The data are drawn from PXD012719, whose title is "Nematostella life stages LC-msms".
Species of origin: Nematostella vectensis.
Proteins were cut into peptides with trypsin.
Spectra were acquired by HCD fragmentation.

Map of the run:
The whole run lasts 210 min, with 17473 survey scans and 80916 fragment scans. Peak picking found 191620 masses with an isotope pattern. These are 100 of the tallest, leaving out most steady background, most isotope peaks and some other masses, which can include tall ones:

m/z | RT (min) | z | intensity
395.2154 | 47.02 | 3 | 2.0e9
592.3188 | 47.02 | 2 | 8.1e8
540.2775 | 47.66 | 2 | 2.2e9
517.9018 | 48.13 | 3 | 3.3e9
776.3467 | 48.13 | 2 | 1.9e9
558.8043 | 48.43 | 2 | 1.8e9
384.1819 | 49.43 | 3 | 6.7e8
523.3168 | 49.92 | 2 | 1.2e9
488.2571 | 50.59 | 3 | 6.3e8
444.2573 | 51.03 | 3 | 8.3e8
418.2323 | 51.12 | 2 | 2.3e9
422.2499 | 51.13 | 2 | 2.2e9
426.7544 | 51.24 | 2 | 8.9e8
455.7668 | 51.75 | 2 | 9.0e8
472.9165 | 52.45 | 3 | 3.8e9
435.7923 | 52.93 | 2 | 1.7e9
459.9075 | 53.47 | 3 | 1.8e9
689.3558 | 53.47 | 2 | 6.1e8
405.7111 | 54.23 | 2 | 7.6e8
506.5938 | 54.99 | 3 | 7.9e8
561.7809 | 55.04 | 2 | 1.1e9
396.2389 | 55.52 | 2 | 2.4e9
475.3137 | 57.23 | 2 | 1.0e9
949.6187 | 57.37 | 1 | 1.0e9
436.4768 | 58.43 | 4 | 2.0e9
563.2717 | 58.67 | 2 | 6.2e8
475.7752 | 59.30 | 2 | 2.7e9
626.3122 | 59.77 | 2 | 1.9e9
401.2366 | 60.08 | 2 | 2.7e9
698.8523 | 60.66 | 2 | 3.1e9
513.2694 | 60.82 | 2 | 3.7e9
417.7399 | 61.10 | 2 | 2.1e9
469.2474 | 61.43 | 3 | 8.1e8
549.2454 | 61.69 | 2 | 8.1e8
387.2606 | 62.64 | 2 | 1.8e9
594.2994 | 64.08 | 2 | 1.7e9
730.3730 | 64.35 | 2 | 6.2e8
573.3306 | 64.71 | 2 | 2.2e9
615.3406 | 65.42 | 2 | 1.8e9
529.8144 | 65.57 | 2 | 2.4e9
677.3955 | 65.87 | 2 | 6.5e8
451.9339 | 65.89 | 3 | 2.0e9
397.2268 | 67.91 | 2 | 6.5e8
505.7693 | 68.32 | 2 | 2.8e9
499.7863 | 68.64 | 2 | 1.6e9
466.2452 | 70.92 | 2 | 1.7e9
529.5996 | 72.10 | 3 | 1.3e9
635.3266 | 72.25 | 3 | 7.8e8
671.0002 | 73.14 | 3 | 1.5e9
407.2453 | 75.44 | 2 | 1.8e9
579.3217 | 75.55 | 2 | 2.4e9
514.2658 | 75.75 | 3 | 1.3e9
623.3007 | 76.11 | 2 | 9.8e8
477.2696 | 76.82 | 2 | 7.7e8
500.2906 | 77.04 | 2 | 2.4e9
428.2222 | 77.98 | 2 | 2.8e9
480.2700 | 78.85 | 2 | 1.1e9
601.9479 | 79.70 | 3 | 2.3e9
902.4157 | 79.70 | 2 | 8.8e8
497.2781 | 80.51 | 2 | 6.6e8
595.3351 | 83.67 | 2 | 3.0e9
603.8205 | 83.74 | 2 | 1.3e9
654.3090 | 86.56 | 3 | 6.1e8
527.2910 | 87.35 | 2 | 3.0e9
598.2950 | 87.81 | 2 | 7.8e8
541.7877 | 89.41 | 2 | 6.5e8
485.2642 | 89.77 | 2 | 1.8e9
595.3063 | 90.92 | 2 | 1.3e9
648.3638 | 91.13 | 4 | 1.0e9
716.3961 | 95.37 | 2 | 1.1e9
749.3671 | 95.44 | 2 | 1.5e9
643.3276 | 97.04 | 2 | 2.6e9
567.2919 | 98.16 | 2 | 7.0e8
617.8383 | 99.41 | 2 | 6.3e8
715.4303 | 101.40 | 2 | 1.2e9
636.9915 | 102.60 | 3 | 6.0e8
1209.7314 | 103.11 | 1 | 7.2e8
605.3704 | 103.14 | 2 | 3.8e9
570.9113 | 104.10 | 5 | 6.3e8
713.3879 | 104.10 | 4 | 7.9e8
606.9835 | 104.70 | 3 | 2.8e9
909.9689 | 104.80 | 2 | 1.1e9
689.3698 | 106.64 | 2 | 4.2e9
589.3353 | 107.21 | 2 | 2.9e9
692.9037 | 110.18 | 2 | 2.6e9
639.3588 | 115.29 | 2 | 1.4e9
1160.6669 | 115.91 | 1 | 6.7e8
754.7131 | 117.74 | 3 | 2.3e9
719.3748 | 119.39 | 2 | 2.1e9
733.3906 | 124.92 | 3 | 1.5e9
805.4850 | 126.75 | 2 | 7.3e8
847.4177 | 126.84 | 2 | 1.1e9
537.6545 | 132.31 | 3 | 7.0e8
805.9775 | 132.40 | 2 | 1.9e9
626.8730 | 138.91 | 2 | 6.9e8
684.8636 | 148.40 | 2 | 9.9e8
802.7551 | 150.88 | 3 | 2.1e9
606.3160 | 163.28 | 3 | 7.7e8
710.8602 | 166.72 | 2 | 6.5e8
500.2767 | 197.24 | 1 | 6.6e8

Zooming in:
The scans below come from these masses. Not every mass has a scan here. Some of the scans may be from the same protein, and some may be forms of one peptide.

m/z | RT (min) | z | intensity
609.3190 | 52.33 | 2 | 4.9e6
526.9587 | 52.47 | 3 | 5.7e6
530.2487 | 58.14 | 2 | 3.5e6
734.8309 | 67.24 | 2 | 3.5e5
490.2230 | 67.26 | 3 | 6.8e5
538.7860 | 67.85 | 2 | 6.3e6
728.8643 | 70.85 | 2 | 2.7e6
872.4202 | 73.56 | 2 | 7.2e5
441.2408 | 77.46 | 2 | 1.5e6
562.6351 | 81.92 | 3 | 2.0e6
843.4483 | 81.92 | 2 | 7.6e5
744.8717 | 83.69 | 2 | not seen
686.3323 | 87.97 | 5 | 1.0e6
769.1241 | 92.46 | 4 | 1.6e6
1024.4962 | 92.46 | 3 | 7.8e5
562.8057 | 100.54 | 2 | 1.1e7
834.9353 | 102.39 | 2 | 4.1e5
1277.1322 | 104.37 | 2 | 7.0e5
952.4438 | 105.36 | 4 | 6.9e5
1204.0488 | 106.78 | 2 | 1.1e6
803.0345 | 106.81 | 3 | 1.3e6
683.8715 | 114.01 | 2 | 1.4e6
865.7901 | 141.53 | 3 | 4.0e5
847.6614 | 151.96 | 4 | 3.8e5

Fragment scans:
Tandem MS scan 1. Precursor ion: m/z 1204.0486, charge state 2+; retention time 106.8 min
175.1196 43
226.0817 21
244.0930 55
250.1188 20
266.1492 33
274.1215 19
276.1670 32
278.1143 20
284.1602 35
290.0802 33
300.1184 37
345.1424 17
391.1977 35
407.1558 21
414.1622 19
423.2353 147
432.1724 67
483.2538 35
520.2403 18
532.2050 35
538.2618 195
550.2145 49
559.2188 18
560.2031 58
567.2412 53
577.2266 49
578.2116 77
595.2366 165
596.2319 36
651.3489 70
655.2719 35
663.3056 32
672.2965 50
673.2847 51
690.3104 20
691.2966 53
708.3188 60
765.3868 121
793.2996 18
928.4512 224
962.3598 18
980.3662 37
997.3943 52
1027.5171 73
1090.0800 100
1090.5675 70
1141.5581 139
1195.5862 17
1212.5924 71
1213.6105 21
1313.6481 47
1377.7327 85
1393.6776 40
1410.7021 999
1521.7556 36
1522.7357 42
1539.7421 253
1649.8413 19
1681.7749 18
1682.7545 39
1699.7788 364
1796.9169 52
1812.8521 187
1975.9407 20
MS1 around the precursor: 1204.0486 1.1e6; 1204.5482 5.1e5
Rank 1: STENYLC[+57.0215]EPTANVYNIDFTR, confident
Explained peaks:
- 175.1196: y1
- 226.0817: int EN-H2O
- 244.0930: int EN
- 250.1188: int NY-CO
- 274.1215: int LC[+57.0215]
- 276.1670: y2
- 278.1143: int NY
- 290.0802: int C[+57.0215]E
- 300.1184: b3-H2O
- 345.1424: int TEN
- 391.1977: int NYL
- 407.1558: int ENY
- 414.1622: b4-H2O
- 423.2353: y3
- 432.1724: b4
- 483.2538: int PTANV
- 520.2403: int ENYL
- 538.2618: y4
- 567.2412: a5
- 577.2266: b5-H2O
- 578.2116: b5-NH3
- 595.2366: b5
- 651.3489: y5
- 690.3104: b6-H2O
- 691.2966: b6-NH3
- 708.3188: b6
- 765.3868: y6
- 928.4512: y7
- 980.3662: b8-NH3
- 997.3943: b8
- 1027.5171: y8
- 1141.5581: y9
- 1195.5862: y10-NH3
- 1212.5924: y10
- 1313.6481: y11
- 1393.6776: y12-NH3
- 1410.7021: y12
- 1539.7421: y13
- 1681.7749: y14-H2O
- 1682.7545: y14-NH3
- 1699.7788: y14
- 1812.8521: y15
- 1975.9407: y16

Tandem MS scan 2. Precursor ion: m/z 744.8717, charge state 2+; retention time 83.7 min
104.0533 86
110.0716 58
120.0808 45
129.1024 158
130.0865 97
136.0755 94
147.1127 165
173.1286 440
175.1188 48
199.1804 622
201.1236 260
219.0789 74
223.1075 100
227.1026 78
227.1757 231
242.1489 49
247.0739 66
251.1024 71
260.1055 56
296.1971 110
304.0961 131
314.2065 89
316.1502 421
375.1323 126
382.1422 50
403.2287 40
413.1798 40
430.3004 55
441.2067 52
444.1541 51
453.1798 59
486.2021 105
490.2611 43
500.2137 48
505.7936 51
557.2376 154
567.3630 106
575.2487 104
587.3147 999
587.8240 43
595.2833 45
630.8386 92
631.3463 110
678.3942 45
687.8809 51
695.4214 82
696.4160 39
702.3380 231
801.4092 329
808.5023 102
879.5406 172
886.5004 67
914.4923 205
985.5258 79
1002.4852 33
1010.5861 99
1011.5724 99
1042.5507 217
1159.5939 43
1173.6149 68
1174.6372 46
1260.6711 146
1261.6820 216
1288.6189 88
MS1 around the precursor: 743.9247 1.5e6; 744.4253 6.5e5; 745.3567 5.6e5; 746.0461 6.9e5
Rank 1: SIDMGAIVDPSQQK, confident
Explained peaks:
- 104.0533: Imm-M
- 129.1024: y1-H2O
- 130.0865: y1-NH3
- 147.1127: y1
- 173.1286: a2
- 201.1236: b2
- 219.0789: int DM-CO
- 242.1489: int GAI
- 247.0739: int DM
- 260.1055: int MGA
- 304.0961: int DMG
- 316.1502: b3
- 375.1323: int DMGA
- 403.2287: y3
- 441.2067: int PSQQ
- 486.2021: b5-H2O
- 490.2611: y4
- 557.2376: b6-H2O
- 575.2487: b6
- 587.3147: y5
- 702.3380: y6
- 801.4092: y7
- 914.4923: y8
- 985.5258: y9
- 1042.5507: y10
- 1288.6189: y12
Apparently also in the isolation window: IISYMAIQHGLIK/2 at m/z 743.92, with b2 227.1757, b3 314.2065, y4 430.3004, y5 567.3630, y6 695.4214, y7 808.5023, y8 879.5406, y9 1010.5861, y11 1260.6711

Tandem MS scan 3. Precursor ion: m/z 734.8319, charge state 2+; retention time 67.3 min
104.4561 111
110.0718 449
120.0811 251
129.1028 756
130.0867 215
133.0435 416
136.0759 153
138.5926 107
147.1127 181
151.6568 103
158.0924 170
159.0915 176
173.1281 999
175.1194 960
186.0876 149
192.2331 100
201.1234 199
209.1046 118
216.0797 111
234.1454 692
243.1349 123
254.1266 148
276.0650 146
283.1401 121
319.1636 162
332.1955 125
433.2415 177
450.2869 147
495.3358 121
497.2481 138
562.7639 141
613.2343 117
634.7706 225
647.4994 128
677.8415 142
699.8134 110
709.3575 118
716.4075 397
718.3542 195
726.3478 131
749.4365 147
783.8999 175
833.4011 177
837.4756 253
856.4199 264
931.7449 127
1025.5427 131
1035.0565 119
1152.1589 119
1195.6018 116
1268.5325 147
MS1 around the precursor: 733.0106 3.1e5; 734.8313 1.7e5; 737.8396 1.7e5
Rank 1: SIC[+57.0215]DHFFEAQSK, confident
Explained peaks:
- 110.0718: Imm-H
- 120.0811: Imm-F
- 129.1028: y1-H2O
- 130.0867: y1-NH3
- 133.0435: Imm-C(cam)
- 147.1127: y1
- 173.1281: a2
- 201.1234: b2
- 234.1454: y2
- 433.2415: y4
- 497.2481: y8^2+
- 613.2343: b5
- 634.7706: y10^2+
- 709.3575: y6
- 856.4199: y7
- 1268.5325: y10

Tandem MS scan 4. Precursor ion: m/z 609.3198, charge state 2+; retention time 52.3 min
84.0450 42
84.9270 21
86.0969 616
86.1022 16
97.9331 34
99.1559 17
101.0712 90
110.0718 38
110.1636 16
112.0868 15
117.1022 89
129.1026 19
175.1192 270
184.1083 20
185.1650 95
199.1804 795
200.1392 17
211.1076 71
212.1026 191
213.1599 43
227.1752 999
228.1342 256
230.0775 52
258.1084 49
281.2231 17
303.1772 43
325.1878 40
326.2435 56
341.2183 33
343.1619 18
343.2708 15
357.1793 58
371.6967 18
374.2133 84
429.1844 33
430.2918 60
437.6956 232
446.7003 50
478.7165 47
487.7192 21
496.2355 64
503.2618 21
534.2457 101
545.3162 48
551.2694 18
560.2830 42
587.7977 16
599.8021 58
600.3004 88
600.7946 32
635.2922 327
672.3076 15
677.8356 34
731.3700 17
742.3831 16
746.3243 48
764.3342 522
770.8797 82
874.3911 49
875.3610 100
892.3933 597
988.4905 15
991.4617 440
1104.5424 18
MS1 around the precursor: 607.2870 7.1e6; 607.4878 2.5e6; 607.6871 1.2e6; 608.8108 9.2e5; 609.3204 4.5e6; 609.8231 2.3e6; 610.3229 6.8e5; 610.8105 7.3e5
Rank 1: LLVQETC[+57.0215]AQR, confident
Explained peaks:
- 84.0450: Imm-E-H2O
- 86.0969: Imm-L/I
- 101.0712: Imm-Q
- 112.0868: Imm-R-NH3
- 175.1192: y1
- 185.1650: int LV-CO
- 199.1804: a2
- 200.1392: int VQ-CO
- 213.1599: int LV
- 227.1752: b2
- 228.1342: int VQ
- 258.1084: int QE
- 303.1772: y2
- 326.2435: b3
- 341.2183: int LVQ
- 357.1793: int VQE
- 374.2133: y3
- 437.6956: y7-H2O^2+
- 446.7003: y7^2+
- 487.7192: y8-NH3^2+
- 496.2355: y8^2+
- 534.2457: y4
- 635.2922: y5
- 746.3243: y6-H2O
- 764.3342: y6
- 874.3911: y7-H2O
- 875.3610: y7-NH3
- 892.3933: y7
- 991.4617: y8
- 1104.5424: y9

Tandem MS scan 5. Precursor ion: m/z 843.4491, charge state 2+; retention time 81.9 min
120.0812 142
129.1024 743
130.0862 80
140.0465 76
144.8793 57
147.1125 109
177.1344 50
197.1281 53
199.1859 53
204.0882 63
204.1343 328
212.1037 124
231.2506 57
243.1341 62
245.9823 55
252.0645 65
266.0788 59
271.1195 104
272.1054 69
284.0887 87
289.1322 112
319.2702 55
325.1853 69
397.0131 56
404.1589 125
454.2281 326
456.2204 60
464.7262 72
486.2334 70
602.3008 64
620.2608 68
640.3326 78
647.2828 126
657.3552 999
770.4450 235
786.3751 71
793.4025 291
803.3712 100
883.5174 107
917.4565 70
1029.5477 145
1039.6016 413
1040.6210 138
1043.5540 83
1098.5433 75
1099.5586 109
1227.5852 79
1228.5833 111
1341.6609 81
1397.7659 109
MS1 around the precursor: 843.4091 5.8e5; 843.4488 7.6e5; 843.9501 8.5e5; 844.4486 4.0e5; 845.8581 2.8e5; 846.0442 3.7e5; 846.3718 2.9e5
Rank 1: C[+57.0215]KDGSVGVLLPNLEGK, confident
Explained peaks:
- 129.1024: y1-H2O
- 130.0862: y1-NH3
- 147.1125: y1
- 204.1343: y2
- 212.1037: int PN
- 243.1341: int LE
- 271.1195: b2-H2O
- 272.1054: b2-NH3
- 289.1322: b2
- 325.1853: int LPN
- 404.1589: b3
- 454.2281: int PNLE
- 640.3326: y6-NH3
- 647.2828: b6
- 657.3552: y6
- 770.4450: y7
- 803.3712: b8
- 883.5174: y8
- 1029.5477: b10
- 1039.6016: y10
- 1397.7659: y14

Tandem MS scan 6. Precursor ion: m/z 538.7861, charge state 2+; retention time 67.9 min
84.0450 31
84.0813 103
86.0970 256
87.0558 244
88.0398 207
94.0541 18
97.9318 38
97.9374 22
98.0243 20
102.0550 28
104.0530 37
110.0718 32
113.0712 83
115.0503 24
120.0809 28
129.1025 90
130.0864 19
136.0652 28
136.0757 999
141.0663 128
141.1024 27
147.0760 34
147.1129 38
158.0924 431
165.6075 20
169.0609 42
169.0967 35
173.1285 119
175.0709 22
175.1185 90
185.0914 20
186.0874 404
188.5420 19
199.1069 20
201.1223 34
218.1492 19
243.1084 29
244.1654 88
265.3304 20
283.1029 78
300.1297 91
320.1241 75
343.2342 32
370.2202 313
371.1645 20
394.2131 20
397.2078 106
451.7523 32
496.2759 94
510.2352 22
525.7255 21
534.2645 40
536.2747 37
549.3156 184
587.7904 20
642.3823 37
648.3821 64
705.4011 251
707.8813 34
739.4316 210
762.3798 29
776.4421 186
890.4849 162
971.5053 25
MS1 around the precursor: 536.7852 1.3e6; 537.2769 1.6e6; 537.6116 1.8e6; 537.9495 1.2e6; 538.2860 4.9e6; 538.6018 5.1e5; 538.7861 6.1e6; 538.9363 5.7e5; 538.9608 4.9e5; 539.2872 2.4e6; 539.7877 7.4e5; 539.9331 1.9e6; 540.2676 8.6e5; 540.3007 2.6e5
Rank 1: NANAGVFNLR via the M+1 peak, fairly confident; alternatively SSYPAIDVPK, doubtful
More than one sequence is compatible with the scan.
Explained peaks for the leading candidate:
- 86.0970: Imm-L/I
- 87.0558: a1
- 120.0809: Imm-F
- 158.0924: a2
- 169.0609: b2-NH3
- 175.1185: y1
- 186.0874: b2
- 243.1084: int NAG
- 283.1029: b3-NH3
- 300.1297: b3
- 371.1645: b4
- 510.2352: b6-NH3
- 549.3156: y4
- 648.3821: y5
- 705.4011: y6
- 776.4421: y7
- 890.4849: y8

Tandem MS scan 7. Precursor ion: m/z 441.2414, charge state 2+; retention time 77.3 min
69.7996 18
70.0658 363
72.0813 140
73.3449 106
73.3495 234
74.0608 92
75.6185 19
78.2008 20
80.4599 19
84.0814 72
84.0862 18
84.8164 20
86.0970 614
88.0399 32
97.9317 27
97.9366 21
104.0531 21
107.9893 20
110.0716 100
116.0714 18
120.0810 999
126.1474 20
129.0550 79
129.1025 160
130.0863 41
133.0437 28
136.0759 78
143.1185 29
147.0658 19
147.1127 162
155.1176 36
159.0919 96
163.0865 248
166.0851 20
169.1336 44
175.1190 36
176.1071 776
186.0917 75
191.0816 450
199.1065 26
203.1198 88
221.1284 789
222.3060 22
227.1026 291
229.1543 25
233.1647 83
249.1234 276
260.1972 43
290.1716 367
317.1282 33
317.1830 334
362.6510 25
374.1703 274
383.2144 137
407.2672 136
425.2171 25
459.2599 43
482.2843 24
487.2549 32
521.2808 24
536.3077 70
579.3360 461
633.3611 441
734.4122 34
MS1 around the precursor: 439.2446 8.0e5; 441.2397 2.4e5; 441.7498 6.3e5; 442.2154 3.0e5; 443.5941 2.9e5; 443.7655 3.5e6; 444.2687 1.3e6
Rank 1: FTPEFLK, confident
Explained peaks:
- 70.0658: Imm-P
- 74.0608: Imm-T
- 84.0814: Imm-K-NH3
- 86.0970: Imm-L/I
- 120.0810: Imm-F
- 129.1025: y1-H2O
- 130.0863: y1-NH3
- 147.1127: y1
- 199.1065: int TP
- 221.1284: a2
- 227.1026: int PE
- 249.1234: b2
- 260.1972: y2
- 317.1830: y5^2+
- 374.1703: int PEF
- 407.2672: y3
- 487.2549: int PEFL
- 536.3077: y4
- 633.3611: y5
- 734.4122: y6

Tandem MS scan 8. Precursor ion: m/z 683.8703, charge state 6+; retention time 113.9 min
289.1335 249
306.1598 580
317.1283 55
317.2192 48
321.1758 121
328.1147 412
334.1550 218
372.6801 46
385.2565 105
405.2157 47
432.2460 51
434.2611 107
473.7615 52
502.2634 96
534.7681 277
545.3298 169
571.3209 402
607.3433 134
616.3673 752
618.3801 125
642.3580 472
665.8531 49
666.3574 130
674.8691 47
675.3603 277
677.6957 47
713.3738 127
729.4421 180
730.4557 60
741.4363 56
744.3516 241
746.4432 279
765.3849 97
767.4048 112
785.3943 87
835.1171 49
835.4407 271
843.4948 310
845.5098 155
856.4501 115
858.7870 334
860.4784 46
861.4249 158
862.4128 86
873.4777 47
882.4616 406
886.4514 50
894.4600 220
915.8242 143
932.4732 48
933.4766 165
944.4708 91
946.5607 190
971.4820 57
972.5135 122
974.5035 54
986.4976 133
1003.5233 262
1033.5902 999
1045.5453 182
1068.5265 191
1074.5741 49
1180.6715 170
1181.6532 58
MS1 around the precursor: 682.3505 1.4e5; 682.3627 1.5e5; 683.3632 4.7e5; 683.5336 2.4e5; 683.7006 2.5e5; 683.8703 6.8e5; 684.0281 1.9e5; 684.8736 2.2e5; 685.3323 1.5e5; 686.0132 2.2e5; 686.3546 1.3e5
Rank 1: YKGHQVPPAELEALLVSHPHIADAAVIGIPDDVAGELPR via the M+3 peak, fairly confident
Explained peaks:
- 328.1147: int PDD
- 385.2565: y3
- 534.7681: y10^2+
- 571.3209: y5
- 642.3580: y6
- 713.3738: b6
- 741.4363: y7
- 767.4048: b14^2+
- 835.1171: b23^3+
- 856.4501: y8
- 858.7870: b24^3+
- 873.4777: b16^2+
- 882.4616: b25^3+
- 971.4820: y9
- 1068.5265: y10

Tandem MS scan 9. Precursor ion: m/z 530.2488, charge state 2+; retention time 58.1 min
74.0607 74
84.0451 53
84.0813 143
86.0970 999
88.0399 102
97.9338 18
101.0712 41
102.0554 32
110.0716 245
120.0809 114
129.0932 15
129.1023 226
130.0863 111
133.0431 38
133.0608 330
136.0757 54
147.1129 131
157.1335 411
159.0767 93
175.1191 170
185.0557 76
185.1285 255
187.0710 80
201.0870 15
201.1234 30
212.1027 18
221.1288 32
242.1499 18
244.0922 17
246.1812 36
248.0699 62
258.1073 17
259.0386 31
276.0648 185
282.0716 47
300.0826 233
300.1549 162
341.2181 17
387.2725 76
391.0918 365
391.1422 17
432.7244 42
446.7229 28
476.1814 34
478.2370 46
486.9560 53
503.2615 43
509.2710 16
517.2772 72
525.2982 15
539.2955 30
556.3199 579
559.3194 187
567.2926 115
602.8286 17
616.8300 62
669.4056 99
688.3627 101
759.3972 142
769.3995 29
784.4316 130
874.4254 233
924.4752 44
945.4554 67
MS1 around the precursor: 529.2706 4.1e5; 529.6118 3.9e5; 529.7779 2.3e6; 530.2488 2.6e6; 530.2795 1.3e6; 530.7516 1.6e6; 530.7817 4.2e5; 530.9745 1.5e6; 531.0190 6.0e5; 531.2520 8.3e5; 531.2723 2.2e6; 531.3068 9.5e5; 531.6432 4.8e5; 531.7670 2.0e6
Rank 1: DC[+57.0215]DIPNVAR, confident
Explained peaks:
- 86.0970: Imm-L/I
- 88.0399: a1
- 133.0431: Imm-C(cam)
- 175.1191: y1
- 248.0699: a2
- 276.0648: b2
- 391.0918: b3
- 539.2955: y5-NH3
- 556.3199: y5
- 669.4056: y6
- 784.4316: y7

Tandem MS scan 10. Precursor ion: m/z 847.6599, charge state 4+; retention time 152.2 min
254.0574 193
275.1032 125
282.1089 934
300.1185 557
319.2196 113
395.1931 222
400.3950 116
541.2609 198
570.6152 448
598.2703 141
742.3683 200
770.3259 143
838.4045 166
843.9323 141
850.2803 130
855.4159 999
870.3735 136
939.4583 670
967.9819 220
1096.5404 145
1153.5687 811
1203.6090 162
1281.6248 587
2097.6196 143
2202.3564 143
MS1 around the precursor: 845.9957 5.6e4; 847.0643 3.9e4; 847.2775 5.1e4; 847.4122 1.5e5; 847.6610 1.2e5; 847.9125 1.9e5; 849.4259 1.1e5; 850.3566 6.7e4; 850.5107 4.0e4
Rank 1: DPTISEVFASLEYGPAPEASNAVNAWLTSHGR via the M+1 peak, tentative
Explained peaks:
- 395.1931: int PAPE
- 570.6152: y16^3+
- 742.3683: b7
- 855.4159: y16^2+
- 939.4583: y18^2+
- 967.9819: y19^2+

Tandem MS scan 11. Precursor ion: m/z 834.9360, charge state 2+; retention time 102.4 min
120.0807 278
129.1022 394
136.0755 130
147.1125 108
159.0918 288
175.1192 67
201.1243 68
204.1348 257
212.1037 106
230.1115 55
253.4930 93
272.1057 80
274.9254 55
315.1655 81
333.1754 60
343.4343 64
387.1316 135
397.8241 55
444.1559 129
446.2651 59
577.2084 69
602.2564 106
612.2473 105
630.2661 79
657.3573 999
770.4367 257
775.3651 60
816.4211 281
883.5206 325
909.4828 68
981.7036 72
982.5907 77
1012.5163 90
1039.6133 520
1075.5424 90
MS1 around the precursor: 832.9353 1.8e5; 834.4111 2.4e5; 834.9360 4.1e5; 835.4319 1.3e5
Compared with scan 5, the neutral mass is about 17.03 Da lighter. The peaks in common include scan 5's y1, y2, y6, y7, y8 and y10. Moved by the same mass: scan 5's b2 to 272.1057, b3 to 387.1316, b6 to 630.2661, b10 to 1012.5163.
Rank 1: C[+39.9949]KDGSVGVLLPNLEGK, leaning
Explained peaks:
- 129.1022: y1-H2O
- 147.1125: y1
- 204.1348: y2
- 212.1037: int PN
- 272.1057: b2
- 315.1655: y3-H2O
- 333.1754: y3
- 387.1316: b3
- 444.1559: b4
- 446.2651: y4
- 602.2564: a6
- 612.2473: b6-H2O
- 630.2661: b6
- 657.3573: y6
- 770.4367: y7
- 883.5206: y8
- 982.5907: y9
- 1012.5163: b10
- 1039.6133: y10

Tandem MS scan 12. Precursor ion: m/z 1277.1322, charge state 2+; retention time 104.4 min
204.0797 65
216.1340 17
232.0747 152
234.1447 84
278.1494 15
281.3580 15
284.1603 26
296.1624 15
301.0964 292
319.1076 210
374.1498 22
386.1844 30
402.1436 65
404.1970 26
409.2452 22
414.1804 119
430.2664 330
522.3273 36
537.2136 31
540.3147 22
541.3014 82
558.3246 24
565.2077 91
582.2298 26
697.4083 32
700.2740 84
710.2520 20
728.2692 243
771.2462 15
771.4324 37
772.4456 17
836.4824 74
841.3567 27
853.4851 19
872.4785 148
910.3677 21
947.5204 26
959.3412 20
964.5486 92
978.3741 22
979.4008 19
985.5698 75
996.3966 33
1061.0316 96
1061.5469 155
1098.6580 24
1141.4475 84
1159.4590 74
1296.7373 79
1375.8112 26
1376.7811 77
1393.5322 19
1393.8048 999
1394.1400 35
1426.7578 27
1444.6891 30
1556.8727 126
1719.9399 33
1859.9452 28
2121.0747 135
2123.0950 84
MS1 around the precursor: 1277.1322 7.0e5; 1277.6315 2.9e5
Rank 1: C[+57.0215]ASLPSGC[+57.0215]YYPPTLITNVQPVSK via the M+1 peak, confident
Explained peaks:
- 204.0797: a2
- 216.1340: y2-H2O
- 232.0747: b2
- 234.1447: y2
- 278.1494: int PPT-H2O
- 284.1603: int PVS
- 296.1624: int PPT
- 301.0964: b3-H2O
- 319.1076: b3
- 402.1436: int PSGC[+57.0215]
- 409.2452: int PPTL
- 414.1804: b4-H2O
- 430.2664: y4
- 522.3273: int PPTLI
- 540.3147: y5-H2O
- 541.3014: y5-NH3
- 558.3246: y5
- 565.2077: int PSGC[+57.0215]Y
- 697.4083: y13^2+
- 728.2692: int PSGC[+57.0215]YY
- 771.4324: y7
- 872.4785: y8
- 978.3741: b9-H2O
- 985.5698: y9
- 996.3966: b9
- 1061.0316: y19^2+
- 1098.6580: y10
- 1141.4475: b10-H2O
- 1159.4590: b10
- 1296.7373: y12
- 1375.8112: y13-H2O
- 1376.7811: y13-NH3
- 1393.8048: y13
- 1556.8727: y14
- 1719.9399: y15
- 2121.0747: y19

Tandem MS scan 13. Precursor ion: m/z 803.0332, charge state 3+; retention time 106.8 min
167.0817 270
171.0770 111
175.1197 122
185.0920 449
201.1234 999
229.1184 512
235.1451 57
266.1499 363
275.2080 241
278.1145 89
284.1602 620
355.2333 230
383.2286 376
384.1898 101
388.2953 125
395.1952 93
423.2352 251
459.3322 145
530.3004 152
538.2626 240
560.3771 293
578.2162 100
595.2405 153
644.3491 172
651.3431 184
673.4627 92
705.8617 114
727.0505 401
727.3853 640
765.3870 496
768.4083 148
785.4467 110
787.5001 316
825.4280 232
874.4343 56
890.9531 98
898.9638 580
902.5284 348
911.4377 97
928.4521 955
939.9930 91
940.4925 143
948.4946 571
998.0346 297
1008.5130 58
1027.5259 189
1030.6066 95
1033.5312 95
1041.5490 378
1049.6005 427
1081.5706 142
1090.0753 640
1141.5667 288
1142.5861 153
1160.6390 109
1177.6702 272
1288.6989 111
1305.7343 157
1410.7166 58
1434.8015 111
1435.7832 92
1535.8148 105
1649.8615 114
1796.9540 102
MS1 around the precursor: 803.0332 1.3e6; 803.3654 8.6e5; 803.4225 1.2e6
Same neutral mass as scan 1, in a different charge state and at about the same time. The peaks in common include scan 1's y3, y4, y5, y6, y7, y8, y9 and y12.
Rank 1: STENYLC[+57.0215]EPTANVYNIDFTR, confident
Explained peaks:
- 171.0770: b2-H2O
- 175.1197: y1
- 384.1898: int PTAN
- 423.2352: y3
- 538.2626: y4
- 578.2162: b5-NH3
- 595.2405: b5
- 651.3431: y5
- 705.8617: y12^2+
- 765.3870: y6
- 911.4377: y7-NH3
- 928.4521: y7
- 1027.5259: y8
- 1141.5667: y9
- 1410.7166: y12
Apparently also in the isolation window: VEPSVVFNTEQQFDNLTALKK/3 at m/z 803.08, with b2 229.1184, y2 275.2080, y3 388.2953, y4 459.3322, y5 560.3771, y6 673.4627, y7 787.5001, y8 902.5284, y9 1049.6005, y13 1535.8148, y14 1649.8615

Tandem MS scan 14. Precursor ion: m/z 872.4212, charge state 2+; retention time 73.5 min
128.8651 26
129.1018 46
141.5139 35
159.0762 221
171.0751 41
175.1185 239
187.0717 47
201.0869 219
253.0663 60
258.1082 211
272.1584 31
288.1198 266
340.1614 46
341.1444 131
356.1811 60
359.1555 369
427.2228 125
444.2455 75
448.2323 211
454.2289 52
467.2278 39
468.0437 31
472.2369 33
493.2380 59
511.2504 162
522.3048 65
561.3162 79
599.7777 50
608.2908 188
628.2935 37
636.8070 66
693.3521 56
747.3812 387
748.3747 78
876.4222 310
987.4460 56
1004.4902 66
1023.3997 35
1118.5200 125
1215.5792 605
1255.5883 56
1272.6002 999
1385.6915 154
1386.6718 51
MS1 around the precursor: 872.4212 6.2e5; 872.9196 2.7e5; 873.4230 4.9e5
Rank 1: TGEALGPNQEGEIC[+57.0215]LR, confident
Explained peaks:
- 159.0762: b2
- 175.1185: y1
- 187.0717: int GE
- 201.0869: int EA
- 258.1082: int QE
- 288.1198: b3
- 340.1614: int PNQ
- 341.1444: b4-H2O
- 359.1555: b4
- 444.2455: a5
- 448.2323: y3
- 454.2289: b5-H2O
- 472.2369: b5
- 511.2504: b6-H2O
- 561.3162: y4
- 599.7777: y10-NH3^2+
- 608.2908: y10^2+
- 628.2935: y11-NH3^2+
- 636.8070: y11^2+
- 693.3521: y12^2+
- 747.3812: y6
- 876.4222: y7
- 987.4460: y8-NH3
- 1004.4902: y8
- 1118.5200: y9
- 1215.5792: y10
- 1272.6002: y11
- 1385.6915: y12

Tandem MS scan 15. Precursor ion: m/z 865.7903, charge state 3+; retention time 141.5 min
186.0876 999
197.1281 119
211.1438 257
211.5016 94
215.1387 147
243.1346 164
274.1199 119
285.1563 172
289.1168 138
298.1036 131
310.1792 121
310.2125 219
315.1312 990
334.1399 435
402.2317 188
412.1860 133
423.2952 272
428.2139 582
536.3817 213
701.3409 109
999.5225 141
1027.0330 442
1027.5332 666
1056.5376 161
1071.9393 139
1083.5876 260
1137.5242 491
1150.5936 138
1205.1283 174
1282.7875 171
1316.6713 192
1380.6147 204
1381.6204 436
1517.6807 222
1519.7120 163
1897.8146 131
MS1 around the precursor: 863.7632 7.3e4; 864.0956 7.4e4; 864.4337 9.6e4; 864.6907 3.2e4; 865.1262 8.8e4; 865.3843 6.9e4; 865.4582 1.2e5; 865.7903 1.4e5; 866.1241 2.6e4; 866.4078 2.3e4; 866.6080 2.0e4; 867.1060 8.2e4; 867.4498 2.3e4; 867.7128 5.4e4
Rank 1: GQEIIPIVLIHGWPGSYFEFYK via the M+2 peak, fairly confident
Explained peaks:
- 186.0876: b2
- 211.1438: int IP
- 215.1387: int EI-CO
- 243.1346: int EI
- 298.1036: b3-NH3
- 310.1792: y2
- 310.2125: int PIV
- 315.1312: b3
- 423.2952: int IPIV
- 428.2139: b4
- 536.3817: int PIVLI
- 1027.0330: y17^2+
- 1027.5332: y17^2+ isotope
- 1083.5876: y18^2+
- 1137.5242: y9
- 1380.6147: y11
- 1381.6204: y11 isotope
- 1517.6807: y12

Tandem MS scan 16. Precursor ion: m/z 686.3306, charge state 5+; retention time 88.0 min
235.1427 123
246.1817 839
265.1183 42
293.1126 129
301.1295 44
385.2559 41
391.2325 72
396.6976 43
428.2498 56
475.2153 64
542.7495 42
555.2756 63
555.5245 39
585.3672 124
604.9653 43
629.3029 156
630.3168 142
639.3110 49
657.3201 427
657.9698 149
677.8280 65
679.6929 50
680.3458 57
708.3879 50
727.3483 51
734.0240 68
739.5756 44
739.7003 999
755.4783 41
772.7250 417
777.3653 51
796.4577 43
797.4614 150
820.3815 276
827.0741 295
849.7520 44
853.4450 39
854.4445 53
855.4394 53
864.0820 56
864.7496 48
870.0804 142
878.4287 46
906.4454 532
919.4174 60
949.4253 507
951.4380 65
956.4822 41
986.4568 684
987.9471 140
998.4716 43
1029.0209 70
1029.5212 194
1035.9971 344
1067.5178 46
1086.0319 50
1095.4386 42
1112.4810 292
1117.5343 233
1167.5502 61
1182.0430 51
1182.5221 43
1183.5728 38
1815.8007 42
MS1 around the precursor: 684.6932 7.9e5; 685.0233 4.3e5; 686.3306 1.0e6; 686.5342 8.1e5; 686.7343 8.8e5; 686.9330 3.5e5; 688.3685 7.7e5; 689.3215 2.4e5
Rank 1: DGGKEGLYEYVC[+57.0215]PTWQERPRPQIGSYDVK, fairly confident
Explained peaks:
- 246.1817: y2
- 265.1183: int YE-CO
- 293.1126: int YE
- 428.2498: int KEGL
- 475.2153: b9^2+
- 639.3110: b7-H2O
- 657.3201: b7
- 708.3879: y12^2+
- 739.7003: y18^3+
- 772.7250: y19^3+
- 820.3815: b8
- 827.0741: y20^3+
- 870.0804: y21^3+
- 949.4253: b9
- 1029.0209: y17^2+
- 1112.4810: b10

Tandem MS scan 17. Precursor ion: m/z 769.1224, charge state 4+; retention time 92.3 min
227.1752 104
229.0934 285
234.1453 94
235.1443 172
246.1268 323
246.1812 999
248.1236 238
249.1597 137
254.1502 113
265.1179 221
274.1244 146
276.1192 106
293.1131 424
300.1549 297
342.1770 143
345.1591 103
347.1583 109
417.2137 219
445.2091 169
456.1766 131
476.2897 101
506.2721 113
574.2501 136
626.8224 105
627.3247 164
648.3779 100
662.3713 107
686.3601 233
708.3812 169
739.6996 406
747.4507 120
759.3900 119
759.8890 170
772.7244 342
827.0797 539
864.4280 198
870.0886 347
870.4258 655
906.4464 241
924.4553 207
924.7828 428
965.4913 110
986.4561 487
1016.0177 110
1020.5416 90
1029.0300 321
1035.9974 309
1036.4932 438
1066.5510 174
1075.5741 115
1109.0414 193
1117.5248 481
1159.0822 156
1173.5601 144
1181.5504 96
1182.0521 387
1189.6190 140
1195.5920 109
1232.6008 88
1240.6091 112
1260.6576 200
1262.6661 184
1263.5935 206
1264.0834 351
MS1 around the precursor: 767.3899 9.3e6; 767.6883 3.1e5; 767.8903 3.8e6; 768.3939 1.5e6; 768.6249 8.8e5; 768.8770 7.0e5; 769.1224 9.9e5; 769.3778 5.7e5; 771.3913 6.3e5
Rank 1: EGLYEYVC[+57.0215]PTWQERPRPQIGSYDVK via the M+3 peak, leaning; alternatively EGLYEYVC[+57.0215]PTWQERPRPQ[+0.9840]IGSYDVK via the M+2 peak, doubtful
A deamidated peptide is hard to tell from a heavier isotope of the unmodified one.
Explained peaks for the leading candidate:
- 246.1812: y2
- 300.1549: b3
- 445.2091: b4-H2O
- 456.1766: int YEY
- 574.2501: b5-H2O
- 686.3601: y17^3+
- 708.3812: y12^2+
- 739.6996: y18^3+
- 772.7244: y19^3+
- 827.0797: y20^3+
- 870.0886: y21^3+
- 870.4258: y21^3+ isotope
- 924.4553: y22^3+
- 924.7828: y22^3+ isotope
- 1029.0300: y17^2+
- 1109.0414: y18^2+

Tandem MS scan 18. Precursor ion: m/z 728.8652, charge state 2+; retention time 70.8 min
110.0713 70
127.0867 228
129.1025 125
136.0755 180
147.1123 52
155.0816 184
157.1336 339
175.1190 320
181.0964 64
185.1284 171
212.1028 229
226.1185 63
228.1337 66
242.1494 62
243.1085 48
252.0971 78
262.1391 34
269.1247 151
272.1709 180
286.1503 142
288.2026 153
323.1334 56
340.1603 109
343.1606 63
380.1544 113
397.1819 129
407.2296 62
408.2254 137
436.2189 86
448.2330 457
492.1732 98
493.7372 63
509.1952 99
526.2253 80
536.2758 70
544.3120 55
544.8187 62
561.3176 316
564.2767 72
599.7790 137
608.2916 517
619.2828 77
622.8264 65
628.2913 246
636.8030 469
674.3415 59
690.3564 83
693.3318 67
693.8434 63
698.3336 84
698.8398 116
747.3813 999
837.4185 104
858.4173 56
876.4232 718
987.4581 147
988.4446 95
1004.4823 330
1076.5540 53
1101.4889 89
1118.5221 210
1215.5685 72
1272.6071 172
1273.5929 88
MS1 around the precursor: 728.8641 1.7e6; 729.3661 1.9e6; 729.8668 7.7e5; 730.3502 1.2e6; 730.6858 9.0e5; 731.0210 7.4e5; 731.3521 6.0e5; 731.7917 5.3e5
Relative to scan 14, the neutral mass is about 287.11 Da lighter. Recurring here: scan 14's y6, y7, y8, y9, y10, y10^2+, y11 and y11^2+. Moved by the same mass: that scan's b5 to 185.1284 (b2 here).
Rank 1: ALGPNQEGEIC[+57.0215]LR, leaning; alternatively ALGPNQEGEIC[+57.0215]IR, doubtful
Mass alone cannot separate the I and L versions.
Explained peaks for the leading candidate:
- 127.0867: int GP-CO
- 155.0816: int GP
- 157.1336: a2
- 175.1190: y1
- 185.1284: b2
- 212.1028: int PN
- 242.1494: b3
- 243.1085: int NQ
- 269.1247: int GPN
- 288.2026: y2
- 340.1603: int PNQ
- 397.1819: int GPNQ
- 436.2189: b5-NH3
- 448.2330: y3
- 493.7372: y8-H2O^2+
- 526.2253: int PNQEG
- 561.3176: y4
- 564.2767: b6-NH3
- 599.7790: y10-NH3^2+
- 608.2916: y10^2+
- 628.2913: y11-NH3^2+
- 636.8030: y11^2+
- 690.3564: y5
- 747.3813: y6
- 858.4173: y7-H2O
- 876.4232: y7
- 987.4581: y8-NH3
- 1004.4823: y8
- 1101.4889: y9-NH3
- 1118.5221: y9
- 1215.5685: y10
- 1272.6071: y11

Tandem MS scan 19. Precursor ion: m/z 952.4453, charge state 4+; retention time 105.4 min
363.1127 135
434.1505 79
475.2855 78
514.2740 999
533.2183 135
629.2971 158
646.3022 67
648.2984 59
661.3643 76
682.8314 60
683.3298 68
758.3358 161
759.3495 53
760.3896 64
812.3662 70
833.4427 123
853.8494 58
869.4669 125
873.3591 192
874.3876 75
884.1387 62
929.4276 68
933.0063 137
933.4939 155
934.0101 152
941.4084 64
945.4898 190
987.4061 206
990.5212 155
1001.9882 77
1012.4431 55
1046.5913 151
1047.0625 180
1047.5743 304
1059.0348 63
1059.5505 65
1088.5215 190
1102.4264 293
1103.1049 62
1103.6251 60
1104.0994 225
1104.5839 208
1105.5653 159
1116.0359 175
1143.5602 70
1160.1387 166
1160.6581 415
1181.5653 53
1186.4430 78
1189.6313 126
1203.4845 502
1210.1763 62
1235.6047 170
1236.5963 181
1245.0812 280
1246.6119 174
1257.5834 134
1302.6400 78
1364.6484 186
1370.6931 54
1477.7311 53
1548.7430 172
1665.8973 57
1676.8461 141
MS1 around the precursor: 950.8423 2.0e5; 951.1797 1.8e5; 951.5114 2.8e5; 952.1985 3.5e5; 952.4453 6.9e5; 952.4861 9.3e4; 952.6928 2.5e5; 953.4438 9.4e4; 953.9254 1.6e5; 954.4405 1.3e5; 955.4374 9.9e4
Rank 1: IRDMETGATLFEIAKPDNIDEEITDNDEDPNAGR via the M+2 peak, fairly confident
Explained peaks:
- 514.2740: y5
- 629.2971: y6
- 682.8314: b12^2+
- 683.3298: b12^2+ isotope
- 758.3358: y7
- 873.3591: y8
- 874.3876: b8
- 987.4061: y9
- 1001.9882: b18^2+
- 1088.5215: b10
- 1102.4264: y10
- 1116.0359: b20^2+
- 1186.4430: y11-NH3
- 1203.4845: y11
- 1235.6047: b11
- 1236.5963: b22-NH3^2+
- 1245.0812: b22^2+
- 1364.6484: b12
- 1477.7311: b13
- 1548.7430: b14
- 1676.8461: b15

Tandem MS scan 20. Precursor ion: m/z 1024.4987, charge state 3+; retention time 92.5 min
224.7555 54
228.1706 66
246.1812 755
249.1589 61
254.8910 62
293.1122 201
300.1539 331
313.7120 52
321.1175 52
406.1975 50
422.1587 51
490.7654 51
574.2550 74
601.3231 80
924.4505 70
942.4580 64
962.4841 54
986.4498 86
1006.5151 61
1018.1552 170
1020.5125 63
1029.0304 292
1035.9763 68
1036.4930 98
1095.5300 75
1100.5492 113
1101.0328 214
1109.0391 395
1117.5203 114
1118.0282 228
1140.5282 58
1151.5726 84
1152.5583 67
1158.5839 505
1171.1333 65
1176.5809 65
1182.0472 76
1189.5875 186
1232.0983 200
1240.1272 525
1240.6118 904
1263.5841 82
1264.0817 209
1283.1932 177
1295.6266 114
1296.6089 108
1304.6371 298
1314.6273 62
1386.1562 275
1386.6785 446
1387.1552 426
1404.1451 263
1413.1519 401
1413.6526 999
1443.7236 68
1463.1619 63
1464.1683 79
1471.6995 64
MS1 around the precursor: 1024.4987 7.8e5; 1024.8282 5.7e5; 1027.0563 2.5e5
Rank 1: EGLYEYVC[+57.0215]PTWQERPRPQIGSYDVK via the M+1 peak, fairly confident
Explained peaks:
- 228.1706: y2-H2O
- 246.1812: y2
- 293.1122: int YE
- 300.1539: b3
- 406.1975: int LYE
- 574.2550: b5-H2O
- 924.4505: y22^3+
- 1006.5151: y9
- 1018.1552: parent-H2O^3+
- 1020.5125: y17-NH3^2+
- 1029.0304: y17^2+
- 1100.5492: y18-NH3^2+
- 1109.0391: y18^2+
- 1158.5839: y19^2+
- 1240.1272: y20^2+
- 1295.6266: y21-H2O^2+
- 1304.6371: y21^2+
- 1386.1562: y22^2+
- 1404.1451: b23-H2O^2+
- 1413.1519: b23^2+
- 1413.6526: b23^2+ isotope

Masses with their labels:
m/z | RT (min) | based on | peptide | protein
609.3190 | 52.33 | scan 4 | LLVQETC[+57.0215]AQR | Aldehyde dehydrogenase domain-containing protein (A7SDD6)
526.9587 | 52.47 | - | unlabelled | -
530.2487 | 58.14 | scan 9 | DC[+57.0215]DIPNVAR | Aldehyde dehydrogenase domain-containing protein (A7SDD6)
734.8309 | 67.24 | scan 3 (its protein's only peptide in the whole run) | SIC[+57.0215]DHFFEAQSK | MHD domain-containing protein (A7SKH6) (rests on one peptide)
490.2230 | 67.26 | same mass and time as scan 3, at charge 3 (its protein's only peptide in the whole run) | SIC[+57.0215]DHFFEAQSK | MHD domain-containing protein (A7SKH6) (rests on one peptide)
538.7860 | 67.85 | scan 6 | NANAGVFNLR via the M+1 peak | -
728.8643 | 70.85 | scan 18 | ALGPNQEGEIC[+57.0215]LR (I or L uncertain) | Luciferin 4-monooxygenase (A7SDT0)
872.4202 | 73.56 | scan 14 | TGEALGPNQEGEIC[+57.0215]LR | Luciferin 4-monooxygenase (A7SDT0)
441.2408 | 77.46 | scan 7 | FTPEFLK | GMP phosphodiesterase delta subunit domain-containing protein (A7RLW3)
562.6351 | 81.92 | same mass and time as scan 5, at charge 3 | C[+57.0215]KDGSVGVLLPNLEGK | Luciferin 4-monooxygenase (A7SDT0)
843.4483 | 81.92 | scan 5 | C[+57.0215]KDGSVGVLLPNLEGK | Luciferin 4-monooxygenase (A7SDT0)
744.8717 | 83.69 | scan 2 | SIDMGAIVDPSQQK | Aldehyde dehydrogenase domain-containing protein (A7SDD6)
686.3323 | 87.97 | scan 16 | DGGKEGLYEYVC[+57.0215]PTWQERPRPQIGSYDVK | Aldehyde dehydrogenase domain-containing protein (A7SDD6)
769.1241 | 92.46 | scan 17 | EGLYEYVC[+57.0215]PTWQERPRPQIGSYDVK via the M+3 peak (uncertain) | Aldehyde dehydrogenase domain-containing protein (A7SDD6)
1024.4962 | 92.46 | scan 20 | EGLYEYVC[+57.0215]PTWQERPRPQIGSYDVK via the M+1 peak | Aldehyde dehydrogenase domain-containing protein (A7SDD6)
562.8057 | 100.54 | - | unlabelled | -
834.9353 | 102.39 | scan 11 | C[+39.9949]KDGSVGVLLPNLEGK (uncertain) | Luciferin 4-monooxygenase (A7SDT0), if the peptide is right
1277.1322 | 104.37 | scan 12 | C[+57.0215]ASLPSGC[+57.0215]YYPPTLITNVQPVSK via the M+1 peak | Aldehyde dehydrogenase domain-containing protein (A7SDD6)
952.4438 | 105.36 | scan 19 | IRDMETGATLFEIAKPDNIDEEITDNDEDPNAGR via the M+2 peak | GMP phosphodiesterase delta subunit domain-containing protein (A7RLW3)
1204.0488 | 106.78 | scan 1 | STENYLC[+57.0215]EPTANVYNIDFTR | GMP phosphodiesterase delta subunit domain-containing protein (A7RLW3)
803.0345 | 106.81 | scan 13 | STENYLC[+57.0215]EPTANVYNIDFTR | GMP phosphodiesterase delta subunit domain-containing protein (A7RLW3)
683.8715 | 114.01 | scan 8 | YKGHQVPPAELEALLVSHPHIADAAVIGIPDDVAGELPR via the M+3 peak | Luciferin 4-monooxygenase (A7SDT0)
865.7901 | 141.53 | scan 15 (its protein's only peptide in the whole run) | GQEIIPIVLIHGWPGSYFEFYK via the M+2 peak | microsomal epoxide hydrolase (A7T1E2) (rests on one peptide)
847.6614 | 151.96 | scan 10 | DPTISEVFASLEYGPAPEASNAVNAWLTSHGR via the M+1 peak (uncertain) | Aldehyde dehydrogenase domain-containing protein (A7SDD6), if the peptide is right

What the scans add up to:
- Scans 1, 7, 13 and 19: 3 peptides of GMP phosphodiesterase delta subunit domain-containing protein (NEMVEDRAFT_v1g179537, A7RLW3). These scans cover residues 55-74, 77-110 and 116-122 of its 221 residues.
- Scans 2, 4, 9, 12, 16, 17 and 20: 6 peptides of Aldehyde dehydrogenase domain-containing protein (NEMVEDRAFT_v1g235302, A7SDD6). These scans cover residues 157-165, 334-343, 364-377, 397-419 and 501-529 of its 847 residues. Scan 10 may belong here too.
- Scans 5, 8, 14 and 18: 4 peptides of Luciferin 4-monooxygenase (NEMVEDRAFT_v1g114506, A7SDT0). These scans cover residues 341-356, 362-377 and 428-466 of its 524 residues. Scan 11 may belong here too.